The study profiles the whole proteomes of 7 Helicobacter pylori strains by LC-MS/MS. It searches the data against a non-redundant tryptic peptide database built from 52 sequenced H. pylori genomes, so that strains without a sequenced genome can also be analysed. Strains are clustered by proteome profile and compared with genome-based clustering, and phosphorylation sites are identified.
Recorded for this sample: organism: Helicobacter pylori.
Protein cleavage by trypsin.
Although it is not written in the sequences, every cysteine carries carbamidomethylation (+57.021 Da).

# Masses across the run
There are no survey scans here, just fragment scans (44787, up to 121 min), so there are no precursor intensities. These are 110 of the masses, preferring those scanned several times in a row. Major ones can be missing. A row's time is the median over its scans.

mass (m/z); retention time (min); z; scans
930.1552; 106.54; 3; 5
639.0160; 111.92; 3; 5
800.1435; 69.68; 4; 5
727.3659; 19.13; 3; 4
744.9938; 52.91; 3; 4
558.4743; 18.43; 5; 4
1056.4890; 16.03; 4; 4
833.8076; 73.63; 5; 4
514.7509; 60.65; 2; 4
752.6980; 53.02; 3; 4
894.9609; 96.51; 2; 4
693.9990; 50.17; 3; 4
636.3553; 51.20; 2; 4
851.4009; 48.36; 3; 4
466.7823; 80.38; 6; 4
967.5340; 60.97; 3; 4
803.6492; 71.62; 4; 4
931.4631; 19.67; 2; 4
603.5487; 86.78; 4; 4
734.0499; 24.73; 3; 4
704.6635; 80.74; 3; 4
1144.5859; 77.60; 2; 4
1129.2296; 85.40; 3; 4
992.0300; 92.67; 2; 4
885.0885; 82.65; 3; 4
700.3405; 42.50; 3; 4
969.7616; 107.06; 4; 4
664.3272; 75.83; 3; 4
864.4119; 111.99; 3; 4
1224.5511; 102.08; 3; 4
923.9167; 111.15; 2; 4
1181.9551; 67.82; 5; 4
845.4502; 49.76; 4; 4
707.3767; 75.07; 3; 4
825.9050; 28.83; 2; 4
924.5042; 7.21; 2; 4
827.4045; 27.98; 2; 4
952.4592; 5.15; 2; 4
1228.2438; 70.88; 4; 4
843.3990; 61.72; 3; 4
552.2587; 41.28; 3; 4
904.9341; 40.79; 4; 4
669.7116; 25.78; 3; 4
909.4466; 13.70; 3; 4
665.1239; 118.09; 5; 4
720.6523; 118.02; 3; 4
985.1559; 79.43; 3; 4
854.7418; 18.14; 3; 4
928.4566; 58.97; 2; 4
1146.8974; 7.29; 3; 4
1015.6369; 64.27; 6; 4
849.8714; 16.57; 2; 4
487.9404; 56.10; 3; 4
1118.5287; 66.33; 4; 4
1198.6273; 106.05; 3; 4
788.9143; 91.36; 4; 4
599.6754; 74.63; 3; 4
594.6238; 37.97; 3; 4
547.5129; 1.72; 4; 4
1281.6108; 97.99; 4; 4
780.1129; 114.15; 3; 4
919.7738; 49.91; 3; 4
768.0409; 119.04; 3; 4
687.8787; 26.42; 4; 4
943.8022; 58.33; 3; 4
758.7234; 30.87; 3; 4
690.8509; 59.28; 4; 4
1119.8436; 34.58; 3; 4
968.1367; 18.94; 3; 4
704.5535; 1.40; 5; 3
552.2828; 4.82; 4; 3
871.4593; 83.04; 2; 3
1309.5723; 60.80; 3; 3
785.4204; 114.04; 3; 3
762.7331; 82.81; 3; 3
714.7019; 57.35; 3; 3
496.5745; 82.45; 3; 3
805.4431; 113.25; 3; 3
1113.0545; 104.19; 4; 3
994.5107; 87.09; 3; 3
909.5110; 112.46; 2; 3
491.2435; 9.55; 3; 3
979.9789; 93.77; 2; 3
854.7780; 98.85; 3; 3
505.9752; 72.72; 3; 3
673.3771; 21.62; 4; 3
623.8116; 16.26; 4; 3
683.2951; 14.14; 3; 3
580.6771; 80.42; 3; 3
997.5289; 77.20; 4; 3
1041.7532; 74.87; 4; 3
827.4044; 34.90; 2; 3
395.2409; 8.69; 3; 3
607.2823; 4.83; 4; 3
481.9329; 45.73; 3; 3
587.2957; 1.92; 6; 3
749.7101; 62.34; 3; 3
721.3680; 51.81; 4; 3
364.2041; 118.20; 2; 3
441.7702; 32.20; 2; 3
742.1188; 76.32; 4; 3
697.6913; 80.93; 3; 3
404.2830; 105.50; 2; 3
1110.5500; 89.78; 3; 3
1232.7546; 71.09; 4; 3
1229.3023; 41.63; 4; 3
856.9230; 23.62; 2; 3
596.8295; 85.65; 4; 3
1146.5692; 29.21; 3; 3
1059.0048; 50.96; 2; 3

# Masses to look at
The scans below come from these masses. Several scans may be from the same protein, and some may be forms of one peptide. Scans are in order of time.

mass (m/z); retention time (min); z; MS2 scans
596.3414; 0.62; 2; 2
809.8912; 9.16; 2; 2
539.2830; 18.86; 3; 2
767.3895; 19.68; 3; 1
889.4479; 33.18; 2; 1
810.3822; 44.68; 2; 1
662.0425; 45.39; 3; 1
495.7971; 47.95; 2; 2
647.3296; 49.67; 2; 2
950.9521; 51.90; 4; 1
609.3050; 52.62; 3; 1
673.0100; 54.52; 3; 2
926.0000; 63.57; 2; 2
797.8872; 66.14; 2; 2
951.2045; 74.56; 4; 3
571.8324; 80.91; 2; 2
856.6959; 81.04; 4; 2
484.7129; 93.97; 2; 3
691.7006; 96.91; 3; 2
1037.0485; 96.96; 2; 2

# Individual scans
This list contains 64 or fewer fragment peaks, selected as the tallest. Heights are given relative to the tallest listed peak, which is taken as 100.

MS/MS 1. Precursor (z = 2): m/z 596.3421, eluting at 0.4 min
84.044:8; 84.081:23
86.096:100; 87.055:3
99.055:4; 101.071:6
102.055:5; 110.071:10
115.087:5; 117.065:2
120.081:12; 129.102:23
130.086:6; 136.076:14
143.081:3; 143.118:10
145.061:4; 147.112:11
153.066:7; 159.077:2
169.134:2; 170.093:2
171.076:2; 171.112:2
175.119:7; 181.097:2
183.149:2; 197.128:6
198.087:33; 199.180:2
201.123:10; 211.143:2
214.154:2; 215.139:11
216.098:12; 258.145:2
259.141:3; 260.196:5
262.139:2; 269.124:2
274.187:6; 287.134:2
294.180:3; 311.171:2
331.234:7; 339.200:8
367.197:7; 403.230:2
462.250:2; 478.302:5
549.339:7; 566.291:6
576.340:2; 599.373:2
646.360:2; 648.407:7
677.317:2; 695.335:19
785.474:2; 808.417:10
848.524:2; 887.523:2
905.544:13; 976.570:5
Peak labels: imm(K-NH3) (84.08), imm(L/I) (86.10), AA-CO internal (115.09), a2 (117.07), imm(F) (120.08), y1-H2O (129.10), y1-NH3 (130.09), AA internal (143.08), VA-CO internal (143.12), b2 (145.06), y1 (147.11), SA internal (159.08), VA internal (171.11), b3-H2O (198.09), SL internal (201.12), b3 (216.10), GSL internal (258.15), a4 (259.14), y2 (260.20), b4-H2O (269.12), b4 (287.13), y3 (331.23), y4 (478.30), y5 (549.34), y6 (648.41), y8 (848.52), y9 (905.54)
Sequence: GSAAGSLVAFALK
Estimated probability: 0.99
Further peaks fit a co-eluting peptide: QAALIEYEVR (2+, m/z 596.32): y1 (175.12), y2 (274.19), y3 (403.23), y4 (566.29), y5 (695.34), y6 (808.42)

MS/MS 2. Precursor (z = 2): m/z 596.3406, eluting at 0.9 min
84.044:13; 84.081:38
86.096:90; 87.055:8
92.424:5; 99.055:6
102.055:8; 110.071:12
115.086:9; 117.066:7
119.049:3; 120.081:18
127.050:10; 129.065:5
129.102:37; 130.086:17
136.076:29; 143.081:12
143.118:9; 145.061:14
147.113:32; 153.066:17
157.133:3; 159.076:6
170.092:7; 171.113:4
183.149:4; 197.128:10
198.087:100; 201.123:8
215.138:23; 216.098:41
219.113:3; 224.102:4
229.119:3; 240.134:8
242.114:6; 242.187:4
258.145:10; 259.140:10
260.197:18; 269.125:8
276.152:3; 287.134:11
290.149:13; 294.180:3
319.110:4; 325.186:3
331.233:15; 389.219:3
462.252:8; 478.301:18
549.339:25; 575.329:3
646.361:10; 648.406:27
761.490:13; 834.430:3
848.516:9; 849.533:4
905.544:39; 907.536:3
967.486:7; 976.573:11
The same precursor as scan 1. Shared peaks include scan 1's y1, y2, y3, y4, y5, y6, y8 and y9.
Peak labels: imm(K-NH3) (84.08), imm(L/I) (86.10), AA-CO internal (115.09), a2 (117.07), imm(F) (120.08), b2-H2O (127.05), AG internal (129.07), y1-H2O (129.10), y1-NH3 (130.09), AA internal (143.08), VA-CO internal (143.12), b2 (145.06), y1 (147.11), SA internal (159.08), VA internal (171.11), b3-H2O (198.09), SL internal (201.12), b3 (216.10), AF internal (219.11), GSL-H2O internal (240.13), y2-H2O (242.19), GSL internal (258.15), a4 (259.14), y2 (260.20), b4-H2O (269.13), b4 (287.13), AFA internal (290.15), y3 (331.23), VAFA internal (389.22), y4 (478.30), y5 (549.34), y6 (648.41), y7 (761.49), y8 (848.52), y9 (905.54), y10 (976.57)
Sequence: GSAAGSLVAFALK
Estimated probability: 0.99

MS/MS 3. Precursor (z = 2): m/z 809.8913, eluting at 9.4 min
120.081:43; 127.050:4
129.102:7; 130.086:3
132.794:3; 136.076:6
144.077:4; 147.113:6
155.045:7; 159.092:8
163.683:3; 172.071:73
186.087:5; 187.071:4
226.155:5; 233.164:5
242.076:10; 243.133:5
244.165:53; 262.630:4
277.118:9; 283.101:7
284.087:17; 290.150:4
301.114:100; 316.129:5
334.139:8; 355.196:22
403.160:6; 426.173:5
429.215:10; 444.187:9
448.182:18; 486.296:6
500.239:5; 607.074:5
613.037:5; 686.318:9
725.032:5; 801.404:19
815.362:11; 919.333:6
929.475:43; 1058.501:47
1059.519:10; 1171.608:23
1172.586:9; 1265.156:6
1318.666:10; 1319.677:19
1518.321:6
Peak labels: imm(F) (120.08), y1-H2O (129.10), y1-NH3 (130.09), a2 (144.08), y1 (147.11), b2-NH3 (155.05), imm(W) (159.09), b2 (172.07), GE internal (187.07), y2-H2O (226.16), IE internal (243.13), y2 (244.17), EF internal (277.12), b3-H2O (283.10), b3-NH3 (284.09), b3 (301.11), WE internal (316.13), GEF internal (334.14), y3-H2O (355.20), WEL internal (429.22), EGAW internal (444.19), b4 (448.18), y4 (486.30), y8 (929.48), y10 (1171.61), y11 (1318.67)
Sequence: NGEFIEGAWELEPK
Estimated probability: 0.99

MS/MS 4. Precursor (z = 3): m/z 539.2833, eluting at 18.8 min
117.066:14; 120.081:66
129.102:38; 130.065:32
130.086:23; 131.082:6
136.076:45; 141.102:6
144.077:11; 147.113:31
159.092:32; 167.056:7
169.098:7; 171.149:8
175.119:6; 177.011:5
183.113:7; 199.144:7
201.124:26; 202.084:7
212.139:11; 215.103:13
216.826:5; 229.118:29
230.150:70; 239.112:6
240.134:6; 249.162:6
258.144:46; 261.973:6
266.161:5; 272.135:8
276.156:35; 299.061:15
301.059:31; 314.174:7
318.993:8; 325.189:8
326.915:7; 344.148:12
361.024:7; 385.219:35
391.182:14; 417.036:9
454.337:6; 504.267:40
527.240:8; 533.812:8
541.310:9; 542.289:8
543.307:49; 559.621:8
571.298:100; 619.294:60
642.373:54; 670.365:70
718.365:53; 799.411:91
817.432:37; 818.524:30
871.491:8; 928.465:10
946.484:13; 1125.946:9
Peak labels: y1-H2O (129.10), y1-NH3 (130.09), y1 (147.11), imm(W) (159.09), VV-CO internal (171.15), VV internal (199.14), DI-CO internal (201.12), VD internal (215.10), DI internal (229.12), y2-H2O (258.14), b2 (272.14), y2 (276.16), VVD internal (314.17), DLD internal (344.15), b3 (385.22), y3 (391.18), y4 (504.27), a4 (543.31), b4 (571.30), y5 (619.29), a5 (642.37), b5 (670.37), y6 (718.37), b6 (799.41), y7 (817.43), y8-H2O (928.47), y8 (946.48)
Sequence: RDIWVEVVDLDEK
Estimated probability: 0.99

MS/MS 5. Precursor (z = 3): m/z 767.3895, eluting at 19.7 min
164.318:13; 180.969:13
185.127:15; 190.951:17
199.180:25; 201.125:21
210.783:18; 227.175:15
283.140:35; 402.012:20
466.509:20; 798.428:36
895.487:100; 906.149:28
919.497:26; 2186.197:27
Peak labels: -
Sequence: unassigned

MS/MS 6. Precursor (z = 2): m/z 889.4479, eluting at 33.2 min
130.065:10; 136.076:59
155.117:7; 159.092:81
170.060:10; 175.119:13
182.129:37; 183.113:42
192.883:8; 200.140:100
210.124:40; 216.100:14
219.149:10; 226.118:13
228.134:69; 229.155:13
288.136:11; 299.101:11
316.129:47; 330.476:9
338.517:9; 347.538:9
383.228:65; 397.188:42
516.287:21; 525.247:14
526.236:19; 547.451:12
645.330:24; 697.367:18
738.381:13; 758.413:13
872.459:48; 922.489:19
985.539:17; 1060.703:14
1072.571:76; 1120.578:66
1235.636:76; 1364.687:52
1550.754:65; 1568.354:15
Peak labels: imm(Y) (136.08), imm(W) (159.09), y1 (175.12), a2 (200.14), b2-H2O (210.12), b2 (228.13), WE-CO internal (288.14), WE internal (316.13), b3-NH3 (397.19), y4 (516.29), b4-H2O (525.25), y5 (645.33), y6 (758.41), y7 (872.46), y8 (985.54), y9 (1072.57), y10 (1235.64), y11 (1364.69), y12 (1550.75)
Sequence: QVWEYSLNLENLNR
Estimated probability: 0.99

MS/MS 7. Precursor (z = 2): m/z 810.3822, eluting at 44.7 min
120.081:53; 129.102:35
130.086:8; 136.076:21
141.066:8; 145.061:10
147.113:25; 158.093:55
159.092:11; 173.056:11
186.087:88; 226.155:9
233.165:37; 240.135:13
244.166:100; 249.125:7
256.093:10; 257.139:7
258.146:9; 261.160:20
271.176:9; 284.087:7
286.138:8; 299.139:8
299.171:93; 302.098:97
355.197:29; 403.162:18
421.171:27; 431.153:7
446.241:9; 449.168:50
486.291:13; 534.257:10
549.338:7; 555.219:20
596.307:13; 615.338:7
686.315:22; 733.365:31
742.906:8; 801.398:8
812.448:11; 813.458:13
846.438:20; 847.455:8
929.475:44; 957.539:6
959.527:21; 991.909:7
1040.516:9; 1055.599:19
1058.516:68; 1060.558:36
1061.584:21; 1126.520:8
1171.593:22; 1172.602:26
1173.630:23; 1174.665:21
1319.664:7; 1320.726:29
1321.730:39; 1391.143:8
Relative to scan 3, the neutral mass is about 0.98 Da heavier. Recurring here: scan 3's y1, y2, y4, y8 and y10. Shifted by that mass: that scan's b2 to 173.06, b3 to 302.10, b4 to 449.17.
Peak labels: imm(F) (120.08), y1-H2O (129.10), y1-NH3 (130.09), a2 (145.06), y1 (147.11), imm(W) (159.09), b2 (173.06), y2-H2O (226.16), y2 (244.17), b3-H2O (284.09), b3 (302.10), y3-H2O (355.20), a4 (421.17), b4-H2O (431.15), b4 (449.17), y4 (486.29), y5 (615.34), y8 (929.48), y9-H2O (1040.52), y9 (1058.52), y10 (1171.59), y10 iso1 (1172.60)
Sequence: N[Deamidated]GEFIEGAWELEPK
Estimated probability: 0.98

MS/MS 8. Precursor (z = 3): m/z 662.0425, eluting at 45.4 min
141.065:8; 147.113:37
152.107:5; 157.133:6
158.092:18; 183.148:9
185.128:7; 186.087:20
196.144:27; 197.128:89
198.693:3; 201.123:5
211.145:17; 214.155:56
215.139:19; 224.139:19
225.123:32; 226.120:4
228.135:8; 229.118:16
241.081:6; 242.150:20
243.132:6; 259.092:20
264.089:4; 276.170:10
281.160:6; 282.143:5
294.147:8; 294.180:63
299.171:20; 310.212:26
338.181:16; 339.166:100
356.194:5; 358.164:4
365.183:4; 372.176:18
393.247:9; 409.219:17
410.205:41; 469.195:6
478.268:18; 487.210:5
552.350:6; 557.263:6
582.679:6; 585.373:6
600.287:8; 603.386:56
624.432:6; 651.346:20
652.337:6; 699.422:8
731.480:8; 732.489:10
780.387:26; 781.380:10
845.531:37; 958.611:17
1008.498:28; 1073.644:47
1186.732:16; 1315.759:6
Peak labels: y1 (147.11), AL-CO internal (157.13), NA-CO internal (158.09), PL-CO internal (183.15), AL internal (185.13), NA internal (186.09), y3^2 (197.13), LD-CO internal (201.12), PL internal (211.15), a2 (214.16), LE-CO internal (215.14), b2-H2O (224.14), b2-NH3 (225.12), LN internal (228.14), LD internal (229.12), EE-H2O internal (241.08), b2 (242.15), LE internal (243.13), EE internal (259.09), y2-H2O (276.17), y2 (294.18), LNA internal (299.17), PLV internal (310.21), b3-H2O (338.18), b3-NH3 (339.17), b3 (356.19), ELD internal (358.16), LEE internal (372.18), y3 (393.25), b4-H2O (409.22), b4-NH3 (410.21), y5 (603.39), b6-H2O (651.35), b6-NH3 (652.34), y6 (731.48), b7-H2O (780.39), b7-NH3 (781.38), y7 (845.53), y8 (958.61), b9-H2O (1008.50), y9 (1073.64), y10 (1186.73), y11 (1315.76)
Sequence: QLNALEELDINKPLVFK
Estimated probability: 0.99

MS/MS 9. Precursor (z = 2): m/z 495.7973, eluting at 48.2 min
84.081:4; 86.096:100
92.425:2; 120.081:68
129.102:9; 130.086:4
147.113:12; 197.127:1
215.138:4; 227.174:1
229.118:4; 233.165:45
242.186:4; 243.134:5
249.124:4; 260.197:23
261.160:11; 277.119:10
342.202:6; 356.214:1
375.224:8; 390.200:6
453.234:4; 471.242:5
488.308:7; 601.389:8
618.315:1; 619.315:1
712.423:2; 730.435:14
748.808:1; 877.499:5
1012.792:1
Peak labels: imm(K-NH3) (84.08), imm(L/I) (86.10), imm(F) (120.08), y1-H2O (129.10), y1-NH3 (130.09), y1 (147.11), EI-CO internal (215.14), IL internal (227.17), LD internal (229.12), a2 (233.17), y2-H2O (242.19), EI internal (243.13), FE-CO internal (249.12), y2 (260.20), b2 (261.16), FE internal (277.12), ILD internal (342.20), y3 (375.22), b3 (390.20), EILD internal (471.24), y4 (488.31), y5 (601.39), y6-H2O (712.42), y6 (730.44), y7 (877.50)
Sequence: LFEILDLK
Estimated probability: 0.99

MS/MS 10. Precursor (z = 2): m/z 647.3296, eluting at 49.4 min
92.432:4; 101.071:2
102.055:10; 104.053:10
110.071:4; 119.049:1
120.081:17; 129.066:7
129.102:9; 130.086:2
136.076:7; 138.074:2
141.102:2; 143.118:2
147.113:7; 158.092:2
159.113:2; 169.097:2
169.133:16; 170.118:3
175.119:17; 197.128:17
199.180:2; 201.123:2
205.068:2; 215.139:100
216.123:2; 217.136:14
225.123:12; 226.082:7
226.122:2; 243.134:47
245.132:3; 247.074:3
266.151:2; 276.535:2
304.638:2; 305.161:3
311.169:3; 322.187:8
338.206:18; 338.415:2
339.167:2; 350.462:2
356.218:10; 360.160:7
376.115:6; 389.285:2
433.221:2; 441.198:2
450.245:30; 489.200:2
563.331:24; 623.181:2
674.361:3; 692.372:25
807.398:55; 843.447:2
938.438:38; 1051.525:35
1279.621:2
Peak labels: GA-CO internal (101.07), a1 (102.06), imm(M) (104.05), imm(F) (120.08), GA internal (129.07), y1-NH3 (158.09), y1 (175.12), a2 (215.14), LM-CO internal (217.14), b2-H2O (225.12), b2 (243.13), LM internal (245.13), MD internal (247.07), y2-NH3 (305.16), y2 (322.19), b3-H2O (338.21), b3 (356.22), LMD internal (360.16), MDE internal (376.12), y4-NH3 (433.22), y4 (450.25), LMDE internal (489.20), y5 (563.33), y6-H2O (674.36), y6 (692.37), y7 (807.40), y8 (938.44), y9 (1051.53)
Sequence: EILMDELGAFR
Estimated probability: 0.99

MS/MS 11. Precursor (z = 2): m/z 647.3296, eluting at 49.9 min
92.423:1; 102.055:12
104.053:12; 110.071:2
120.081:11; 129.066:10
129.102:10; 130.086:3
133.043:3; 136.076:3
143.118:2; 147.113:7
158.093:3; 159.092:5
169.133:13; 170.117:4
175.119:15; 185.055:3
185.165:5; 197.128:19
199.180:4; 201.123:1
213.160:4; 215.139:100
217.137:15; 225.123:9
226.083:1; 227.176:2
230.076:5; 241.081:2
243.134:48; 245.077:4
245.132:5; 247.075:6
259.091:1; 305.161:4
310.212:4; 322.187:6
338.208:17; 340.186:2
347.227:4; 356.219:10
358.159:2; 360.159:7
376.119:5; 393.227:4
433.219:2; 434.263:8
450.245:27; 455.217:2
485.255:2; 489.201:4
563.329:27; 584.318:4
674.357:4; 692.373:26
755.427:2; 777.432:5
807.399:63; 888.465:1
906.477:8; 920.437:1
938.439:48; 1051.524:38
Same precursor as scan 10. The peaks in common include scan 10's y1, y2, y4, y5, y6, y7, y8 and y9.
Peak labels: a1 (102.06), imm(M) (104.05), imm(F) (120.08), GA internal (129.07), y1-NH3 (158.09), y1 (175.12), IL-CO internal (199.18), a2 (215.14), LM-CO internal (217.14), b2-H2O (225.12), IL internal (227.18), b2 (243.13), DE internal (245.08), LM internal (245.13), MD internal (247.08), y2-NH3 (305.16), y2 (322.19), b3-H2O (338.21), b3 (356.22), DEL internal (358.16), LMD internal (360.16), MDE internal (376.12), y3 (393.23), y4-NH3 (433.22), y4 (450.25), LMDE internal (489.20), y5 (563.33), y6-H2O (674.36), y6 (692.37), y7 (807.40), y8-H2O (920.44), y8 (938.44), y9 (1051.52)
Sequence: EILMDELGAFR
Estimated probability: 0.99

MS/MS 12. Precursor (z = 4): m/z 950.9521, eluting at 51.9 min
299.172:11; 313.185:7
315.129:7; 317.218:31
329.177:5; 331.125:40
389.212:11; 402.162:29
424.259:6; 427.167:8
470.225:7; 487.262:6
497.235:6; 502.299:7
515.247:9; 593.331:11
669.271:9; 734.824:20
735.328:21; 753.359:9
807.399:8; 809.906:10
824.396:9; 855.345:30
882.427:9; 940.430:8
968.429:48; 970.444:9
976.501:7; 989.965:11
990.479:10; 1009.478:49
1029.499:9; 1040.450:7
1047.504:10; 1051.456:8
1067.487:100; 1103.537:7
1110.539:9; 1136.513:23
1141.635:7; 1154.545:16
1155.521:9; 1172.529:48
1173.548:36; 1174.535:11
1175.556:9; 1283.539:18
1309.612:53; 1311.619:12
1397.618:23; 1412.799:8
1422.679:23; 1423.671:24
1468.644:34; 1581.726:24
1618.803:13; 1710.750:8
Peak labels: NAL internal (299.17), ALQ internal (313.19), ENA internal (315.13), y3 (317.22), SEN internal (331.13), SENA internal (402.16), b4-H2O (427.17), y5 (593.33), b6 (669.27), b14^2 (734.82), b14^2 iso1 (735.33), y6 (753.36), y14^2 (809.91), y7 (824.40), b8 (855.35), a9 (940.43), b9 (968.43), y18^2 (989.97), y9 (1009.48), b10 (1067.49), y20^2 (1110.54), b11-H2O (1136.51), y10-NH3 (1155.52), y10 (1172.53), y11 (1309.61), b13 (1397.62), y12 (1422.68), y12 iso1 (1423.67), b14 (1468.64), b15 (1581.73), y14 (1618.80)
Sequence: NGSWSHGELVSENALQISEGSPVLHYGQACFEGLK
Estimated probability: 0.99

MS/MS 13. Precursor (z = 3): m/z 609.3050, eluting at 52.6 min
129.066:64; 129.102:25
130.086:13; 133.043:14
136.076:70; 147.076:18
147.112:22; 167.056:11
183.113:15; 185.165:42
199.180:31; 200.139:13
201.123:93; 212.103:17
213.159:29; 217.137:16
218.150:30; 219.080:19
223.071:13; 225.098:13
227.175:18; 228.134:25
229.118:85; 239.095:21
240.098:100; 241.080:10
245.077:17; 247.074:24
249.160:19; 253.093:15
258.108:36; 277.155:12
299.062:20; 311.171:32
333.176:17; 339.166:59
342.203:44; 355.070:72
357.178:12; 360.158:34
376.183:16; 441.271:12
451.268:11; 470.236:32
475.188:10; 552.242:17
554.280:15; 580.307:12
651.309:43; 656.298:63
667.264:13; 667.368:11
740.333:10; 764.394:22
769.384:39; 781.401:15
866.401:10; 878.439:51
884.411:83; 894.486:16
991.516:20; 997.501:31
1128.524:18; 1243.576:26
Peak labels: y1-H2O (129.10), y1-NH3 (130.09), y1 (147.11), y2-H2O (200.14), y2-NH3 (201.12), y2 (218.15), b2-H2O (240.10), b2-NH3 (241.08), b2 (258.11), y3 (333.18), b3-H2O (339.17), ILD internal (342.20), b3 (357.18), LDM internal (360.16), VILD internal (441.27), y4 (470.24), DMID internal (475.19), y6 (656.30), y7 (769.38), y8-H2O (866.40), y8 (884.41), y9 (997.50), y10 (1128.52), y11 (1243.58)
Sequence: EQVILDMIDLGEHDAK
Estimated probability: 0.99

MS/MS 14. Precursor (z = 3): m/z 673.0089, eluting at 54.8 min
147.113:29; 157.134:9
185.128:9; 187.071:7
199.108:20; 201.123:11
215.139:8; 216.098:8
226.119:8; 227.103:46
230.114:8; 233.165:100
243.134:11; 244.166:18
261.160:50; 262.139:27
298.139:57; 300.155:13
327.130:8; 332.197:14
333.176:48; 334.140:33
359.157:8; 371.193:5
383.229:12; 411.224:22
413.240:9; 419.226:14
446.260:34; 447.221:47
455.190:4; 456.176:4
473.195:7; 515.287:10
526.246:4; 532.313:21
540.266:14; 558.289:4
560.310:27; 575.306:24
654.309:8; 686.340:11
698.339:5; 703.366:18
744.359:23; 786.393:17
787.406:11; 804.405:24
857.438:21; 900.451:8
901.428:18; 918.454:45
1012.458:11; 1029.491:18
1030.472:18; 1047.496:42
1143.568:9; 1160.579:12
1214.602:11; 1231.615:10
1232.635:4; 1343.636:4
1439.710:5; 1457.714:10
Peak labels: y1 (147.11), AL-CO internal (157.13), AL internal (185.13), AD internal (187.07), PE-CO internal (199.11), LE-CO internal (215.14), NT internal (216.10), PE internal (227.10), TQ internal (230.11), a2 (233.17), LE internal (243.13), b2 (261.16), y2 (262.14), PEA internal (298.14), ADI internal (300.16), b3 (332.20), y3 (333.18), FAD internal (334.14), TQE internal (359.16), QEI internal (371.19), IPEA internal (411.22), a4 (419.23), y4 (446.26), b4 (447.22), ENTQ internal (473.20), a5 (532.31), PEALE internal (540.27), b5 (560.31), y5 (575.31), PEALEN internal (654.31), y6-NH3 (686.34), y6 (703.37), b7 (786.39), y7 (804.41), b8 (857.44), y8-H2O (900.45), y8-NH3 (901.43), y8 (918.45), y9-H2O (1029.49), y9-NH3 (1030.47), y9 (1047.50), y10-NH3 (1143.57), y10 (1160.58), y11-NH3 (1214.60), y11 (1231.62), y12-NH3 (1343.64), y13-H2O (1439.71), y13 (1457.71)
Sequence: LFADIPEALENTQEIADK
Estimated probability: 0.99

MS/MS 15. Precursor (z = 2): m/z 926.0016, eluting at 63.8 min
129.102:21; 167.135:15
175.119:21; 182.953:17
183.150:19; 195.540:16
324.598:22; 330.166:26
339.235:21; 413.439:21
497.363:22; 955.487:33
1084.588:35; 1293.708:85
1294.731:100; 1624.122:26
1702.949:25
Peak labels: y1 (175.12), b3 (330.17), y7 (955.49), y10 (1293.71)
Sequence: ITDIDPLKYDLLFER
Estimated probability: 0.90

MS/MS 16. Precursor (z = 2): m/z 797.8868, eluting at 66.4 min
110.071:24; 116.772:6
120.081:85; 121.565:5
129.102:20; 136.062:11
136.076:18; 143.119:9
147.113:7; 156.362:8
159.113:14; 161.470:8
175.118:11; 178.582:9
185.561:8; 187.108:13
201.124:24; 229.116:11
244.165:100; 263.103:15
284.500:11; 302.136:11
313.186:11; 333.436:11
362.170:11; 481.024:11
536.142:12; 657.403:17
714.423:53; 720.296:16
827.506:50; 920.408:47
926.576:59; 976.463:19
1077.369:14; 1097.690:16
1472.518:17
Peak labels: imm(F) (120.08), y1-H2O (129.10), y1 (147.11), b2 (201.12), y2 (244.17), SVD internal (302.14), VDF internal (362.17), y6 (720.30), y8 (920.41)
Sequence: ISVDFLSLDMDDPK
Estimated probability: 0.90

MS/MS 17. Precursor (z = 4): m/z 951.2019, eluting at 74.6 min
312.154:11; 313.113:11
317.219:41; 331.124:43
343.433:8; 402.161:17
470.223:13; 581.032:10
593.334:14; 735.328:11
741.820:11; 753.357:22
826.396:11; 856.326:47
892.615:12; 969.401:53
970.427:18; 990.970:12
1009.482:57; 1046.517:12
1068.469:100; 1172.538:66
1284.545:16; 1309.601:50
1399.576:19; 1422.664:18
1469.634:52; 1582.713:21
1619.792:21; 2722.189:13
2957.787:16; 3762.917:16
Compared with scan 12, this peptide measures about 1.00 Da heavier. The peaks in common include scan 12's y3, y5, y6, y9, y10, y11 and y12. Moved by the same mass, divided by the ion's charge: scan 12's b8 to 856.33, b10 to 1068.47, b14 to 1469.63, b14^2 to 735.33, b15 to 1582.71.
Peak labels: SEN-H2O internal (313.11), y3 (317.22), SEN internal (331.12), SENA internal (402.16), y5 (593.33), b14^2 (735.33), y6 (753.36), b8 (856.33), b9 (969.40), y9 (1009.48), y19^2 (1046.52), b10 (1068.47), y10 (1172.54), b12 (1284.55), y11 (1309.60), y12 (1422.66), b14 (1469.63), b15 (1582.71)
Sequence: N[Deamidated]GSWSHGELVSENALQISEGSPVLHYGQACFEGLK
Estimated probability: 0.85

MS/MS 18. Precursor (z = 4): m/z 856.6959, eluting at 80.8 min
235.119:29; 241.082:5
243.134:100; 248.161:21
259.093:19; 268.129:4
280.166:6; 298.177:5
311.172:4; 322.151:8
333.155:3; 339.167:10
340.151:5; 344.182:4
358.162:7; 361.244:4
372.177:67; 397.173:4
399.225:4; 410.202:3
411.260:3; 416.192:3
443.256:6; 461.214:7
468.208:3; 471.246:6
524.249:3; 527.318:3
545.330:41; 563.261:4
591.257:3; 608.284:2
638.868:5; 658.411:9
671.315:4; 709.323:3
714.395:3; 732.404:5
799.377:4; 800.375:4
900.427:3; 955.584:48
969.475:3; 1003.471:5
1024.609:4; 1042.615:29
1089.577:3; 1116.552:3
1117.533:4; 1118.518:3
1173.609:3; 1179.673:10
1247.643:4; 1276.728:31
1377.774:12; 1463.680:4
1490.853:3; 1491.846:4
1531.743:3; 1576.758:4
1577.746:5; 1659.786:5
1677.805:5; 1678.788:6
Peak labels: PH internal (235.12), EE-H2O internal (241.08), b2 (243.13), y2 (248.16), EE internal (259.09), PSI-H2O internal (280.17), PSI internal (298.18), PHS internal (322.15), ANF internal (333.16), EEV-H2O internal (340.15), a3 (344.18), EEV internal (358.16), y3 (361.24), b3 (372.18), PSIT internal (399.23), PSIL internal (411.26), b4 (471.25), y5-H2O (527.32), y5 (545.33), y12^2 (638.87), y6 (658.41), y9 (955.58), y10-H2O (1024.61), y10 (1042.62), b11-H2O (1117.53), b11-NH3 (1118.52), y11 (1179.67), y12 (1276.73), y13 (1377.77), y14 (1490.85), y14 iso1 (1491.85)
Sequence: IEEVGAANFFGITHDNAFITPHSPSILPSITK
Estimated probability: 0.90

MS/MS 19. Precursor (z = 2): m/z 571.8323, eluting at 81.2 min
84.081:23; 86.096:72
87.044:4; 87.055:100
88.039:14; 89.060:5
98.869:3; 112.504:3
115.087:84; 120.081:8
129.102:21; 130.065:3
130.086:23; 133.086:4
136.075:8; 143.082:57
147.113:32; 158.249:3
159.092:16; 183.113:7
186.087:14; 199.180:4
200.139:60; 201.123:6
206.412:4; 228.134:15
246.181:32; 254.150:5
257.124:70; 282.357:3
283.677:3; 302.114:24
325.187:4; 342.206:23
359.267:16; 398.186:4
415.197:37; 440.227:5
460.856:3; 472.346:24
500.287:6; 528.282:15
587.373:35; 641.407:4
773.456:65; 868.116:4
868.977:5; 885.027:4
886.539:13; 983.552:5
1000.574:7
Peak labels: imm(K-NH3) (84.08), imm(L/I) (86.10), imm(N) (87.06), imm(D) (88.04), a2 (115.09), y1-H2O (129.10), y1-NH3 (130.09), b2 (143.08), y1 (147.11), imm(W) (159.09), AN internal (186.09), NL-CO internal (200.14), NL internal (228.13), y2 (246.18), b3 (257.12), WD internal (302.11), y3 (359.27), LWD internal (415.20), y4 (472.35), LWDL internal (528.28), y5 (587.37), y6 (773.46), y7 (886.54), y8-NH3 (983.55), y8 (1000.57)
Sequence: AANLWDLIVK
Estimated probability: 0.99

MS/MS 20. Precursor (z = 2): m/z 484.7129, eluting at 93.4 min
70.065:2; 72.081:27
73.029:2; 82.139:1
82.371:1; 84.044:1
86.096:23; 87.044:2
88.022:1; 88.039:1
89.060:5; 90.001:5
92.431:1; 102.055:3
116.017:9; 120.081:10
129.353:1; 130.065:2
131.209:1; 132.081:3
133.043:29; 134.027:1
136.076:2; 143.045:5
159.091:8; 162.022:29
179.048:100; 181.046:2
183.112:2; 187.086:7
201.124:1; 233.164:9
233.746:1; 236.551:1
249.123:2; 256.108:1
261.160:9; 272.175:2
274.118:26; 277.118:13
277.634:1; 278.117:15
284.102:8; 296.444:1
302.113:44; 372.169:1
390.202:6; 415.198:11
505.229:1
Peak labels: imm(V) (72.08), imm(E-H2O) (84.04), imm(L/I) (86.10), a1 (88.04), imm(E) (102.06), imm(F) (120.08), imm(C(cam)) (133.04), imm(W) (159.09), y1 (179.05), IF-CO internal (233.16), FE-CO internal (249.12), IF internal (261.16), a2 (274.12), FE internal (277.12), y2 (278.12), b2-H2O (284.10), b2 (302.11), IFE internal (390.20), b3 (415.20)
Sequence: DWIFEVC
Estimated probability: 0.95

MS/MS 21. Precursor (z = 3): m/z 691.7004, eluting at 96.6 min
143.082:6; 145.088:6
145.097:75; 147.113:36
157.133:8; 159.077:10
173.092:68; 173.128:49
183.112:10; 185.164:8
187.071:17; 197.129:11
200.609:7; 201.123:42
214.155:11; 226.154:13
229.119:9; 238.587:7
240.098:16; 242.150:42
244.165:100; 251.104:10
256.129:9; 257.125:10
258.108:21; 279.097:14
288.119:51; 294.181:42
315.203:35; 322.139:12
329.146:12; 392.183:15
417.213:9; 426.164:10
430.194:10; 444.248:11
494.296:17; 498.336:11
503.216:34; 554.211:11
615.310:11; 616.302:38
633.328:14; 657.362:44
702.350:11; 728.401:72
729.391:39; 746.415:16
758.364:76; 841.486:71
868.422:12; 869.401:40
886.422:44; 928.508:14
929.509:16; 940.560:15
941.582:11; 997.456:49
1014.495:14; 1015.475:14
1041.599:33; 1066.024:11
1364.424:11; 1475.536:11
Peak labels: y1 (147.11), GE-CO internal (159.08), LS-CO internal (173.13), LS-H2O internal (183.11), GE internal (187.07), LS internal (201.12), a2 (214.16), y2-H2O (226.15), DL internal (229.12), EQ-H2O internal (240.10), b2 (242.15), y2 (244.17), YD-CO internal (251.10), QQ internal (257.13), EQ internal (258.11), YD internal (279.10), y3 (315.20), QEA internal (329.15), LYD internal (392.18), y4 (444.25), b4-NH3 (503.22), b5-H2O (615.31), b5-NH3 (616.30), b5 (633.33), b6-H2O (728.40), b6-NH3 (729.39), b6 (746.42), y7 (758.36), b7-H2O (841.49), y8-H2O (868.42), y8-NH3 (869.40), y8 (886.42), b8-H2O (928.51), b8-NH3 (929.51), y9-NH3 (997.46), y9 (1014.50), b9-H2O (1041.60)
Sequence: QLYDLLLSIQQGEQEAPK
Estimated probability: 0.99

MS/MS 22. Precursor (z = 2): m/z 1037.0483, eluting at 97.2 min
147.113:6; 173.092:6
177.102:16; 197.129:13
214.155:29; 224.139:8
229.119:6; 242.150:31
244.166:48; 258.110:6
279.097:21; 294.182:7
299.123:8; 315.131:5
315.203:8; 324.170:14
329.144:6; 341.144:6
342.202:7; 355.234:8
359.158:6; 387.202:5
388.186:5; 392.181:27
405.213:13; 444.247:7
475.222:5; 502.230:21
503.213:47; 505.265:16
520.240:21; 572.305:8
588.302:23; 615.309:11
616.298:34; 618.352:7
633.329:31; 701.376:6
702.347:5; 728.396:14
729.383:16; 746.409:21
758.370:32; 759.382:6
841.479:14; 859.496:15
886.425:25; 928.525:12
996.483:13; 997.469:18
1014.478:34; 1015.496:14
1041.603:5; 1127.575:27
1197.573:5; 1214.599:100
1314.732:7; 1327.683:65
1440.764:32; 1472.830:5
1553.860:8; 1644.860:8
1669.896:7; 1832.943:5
Same neutral mass as scan 21, in a different charge state. Recurring here: scan 21's b6, y1, y2, y3, y4, y7, y8 and y9.
Peak labels: y1 (147.11), a2 (214.16), b2-H2O (224.14), DL internal (229.12), b2 (242.15), y2 (244.17), EQ internal (258.11), YD internal (279.10), QGE internal (315.13), y3 (315.20), QEA internal (329.14), DLL internal (342.20), b3-H2O (387.20), b3-NH3 (388.19), LYD internal (392.18), b3 (405.21), y4 (444.25), b4-H2O (502.23), b4-NH3 (503.21), LYDL internal (505.27), b4 (520.24), y5 (572.31), b5-H2O (615.31), b5-NH3 (616.30), b5 (633.33), b6-H2O (728.40), b6-NH3 (729.38), b6 (746.41), y7 (758.37), b7-H2O (841.48), b7 (859.50), y8 (886.43), y9-H2O (996.48), y9-NH3 (997.47), y9 (1014.48), b9-H2O (1041.60), y10 (1127.58), y11-NH3 (1197.57), y11 (1214.60), y12 (1327.68), y13 (1440.76), y14 (1553.86)
Sequence: QLYDLLLSIQQGEQEAPK
Estimated probability: 0.99

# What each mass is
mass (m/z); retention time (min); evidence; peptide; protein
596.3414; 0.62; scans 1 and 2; GSAAGSLVAFALK; dnaE
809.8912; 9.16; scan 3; NGEFIEGAWELEPK; dnaE
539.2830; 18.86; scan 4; RDIWVEVVDLDEK; Sialidase (A0AB73QKM9)
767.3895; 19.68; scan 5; unknown; -
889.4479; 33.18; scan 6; QVWEYSLNLENLNR; dnaE
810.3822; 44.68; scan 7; N[Deamidated]GEFIEGAWELEPK; dnaE
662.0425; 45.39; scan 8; QLNALEELDINKPLVFK; dnaE
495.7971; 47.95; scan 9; LFEILDLK; a variant or close relative of dnaE
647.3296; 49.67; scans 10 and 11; EILMDELGAFR; ilvE
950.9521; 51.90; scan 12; NGSWSHGELVSENALQISEGSPVLHYGQACFEGLK; ilvE
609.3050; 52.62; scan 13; EQVILDMIDLGEHDAK; a variant or close relative of dnaE
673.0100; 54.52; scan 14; LFADIPEALENTQEIADK; dnaE
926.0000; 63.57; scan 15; ITDIDPLKYDLLFER; dnaE
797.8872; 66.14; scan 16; ISVDFLSLDMDDPK; dnaE
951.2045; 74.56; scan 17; N[Deamidated]GSWSHGELVSENALQISEGSPVLHYGQACFEGLK; ilvE
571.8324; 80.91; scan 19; AANLWDLIVK; dnaE
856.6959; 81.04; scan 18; IEEVGAANFFGITHDNAFITPHSPSILPSITK; ilvE
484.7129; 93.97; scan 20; DWIFEVC; ilvE
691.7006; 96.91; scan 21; QLYDLLLSIQQGEQEAPK; ilvE
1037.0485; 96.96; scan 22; QLYDLLLSIQQGEQEAPK; ilvE

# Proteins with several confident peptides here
- Scans 1, 2, 3, 6, 7, 8, 9, 13, 14, 15, 16 and 19: 10 peptides of DNA polymerase III subunit alpha (dnaE, P56157) or of its close relatives.
- Scans 10, 11, 12, 17, 18, 20, 21 and 22: 5 peptides of Branched-chain-amino-acid aminotransferase (ilvE, A0ABD7CEI6). These scans cover residues 29-63, 221-252, 271-281 and 316-340 of its 340 residues.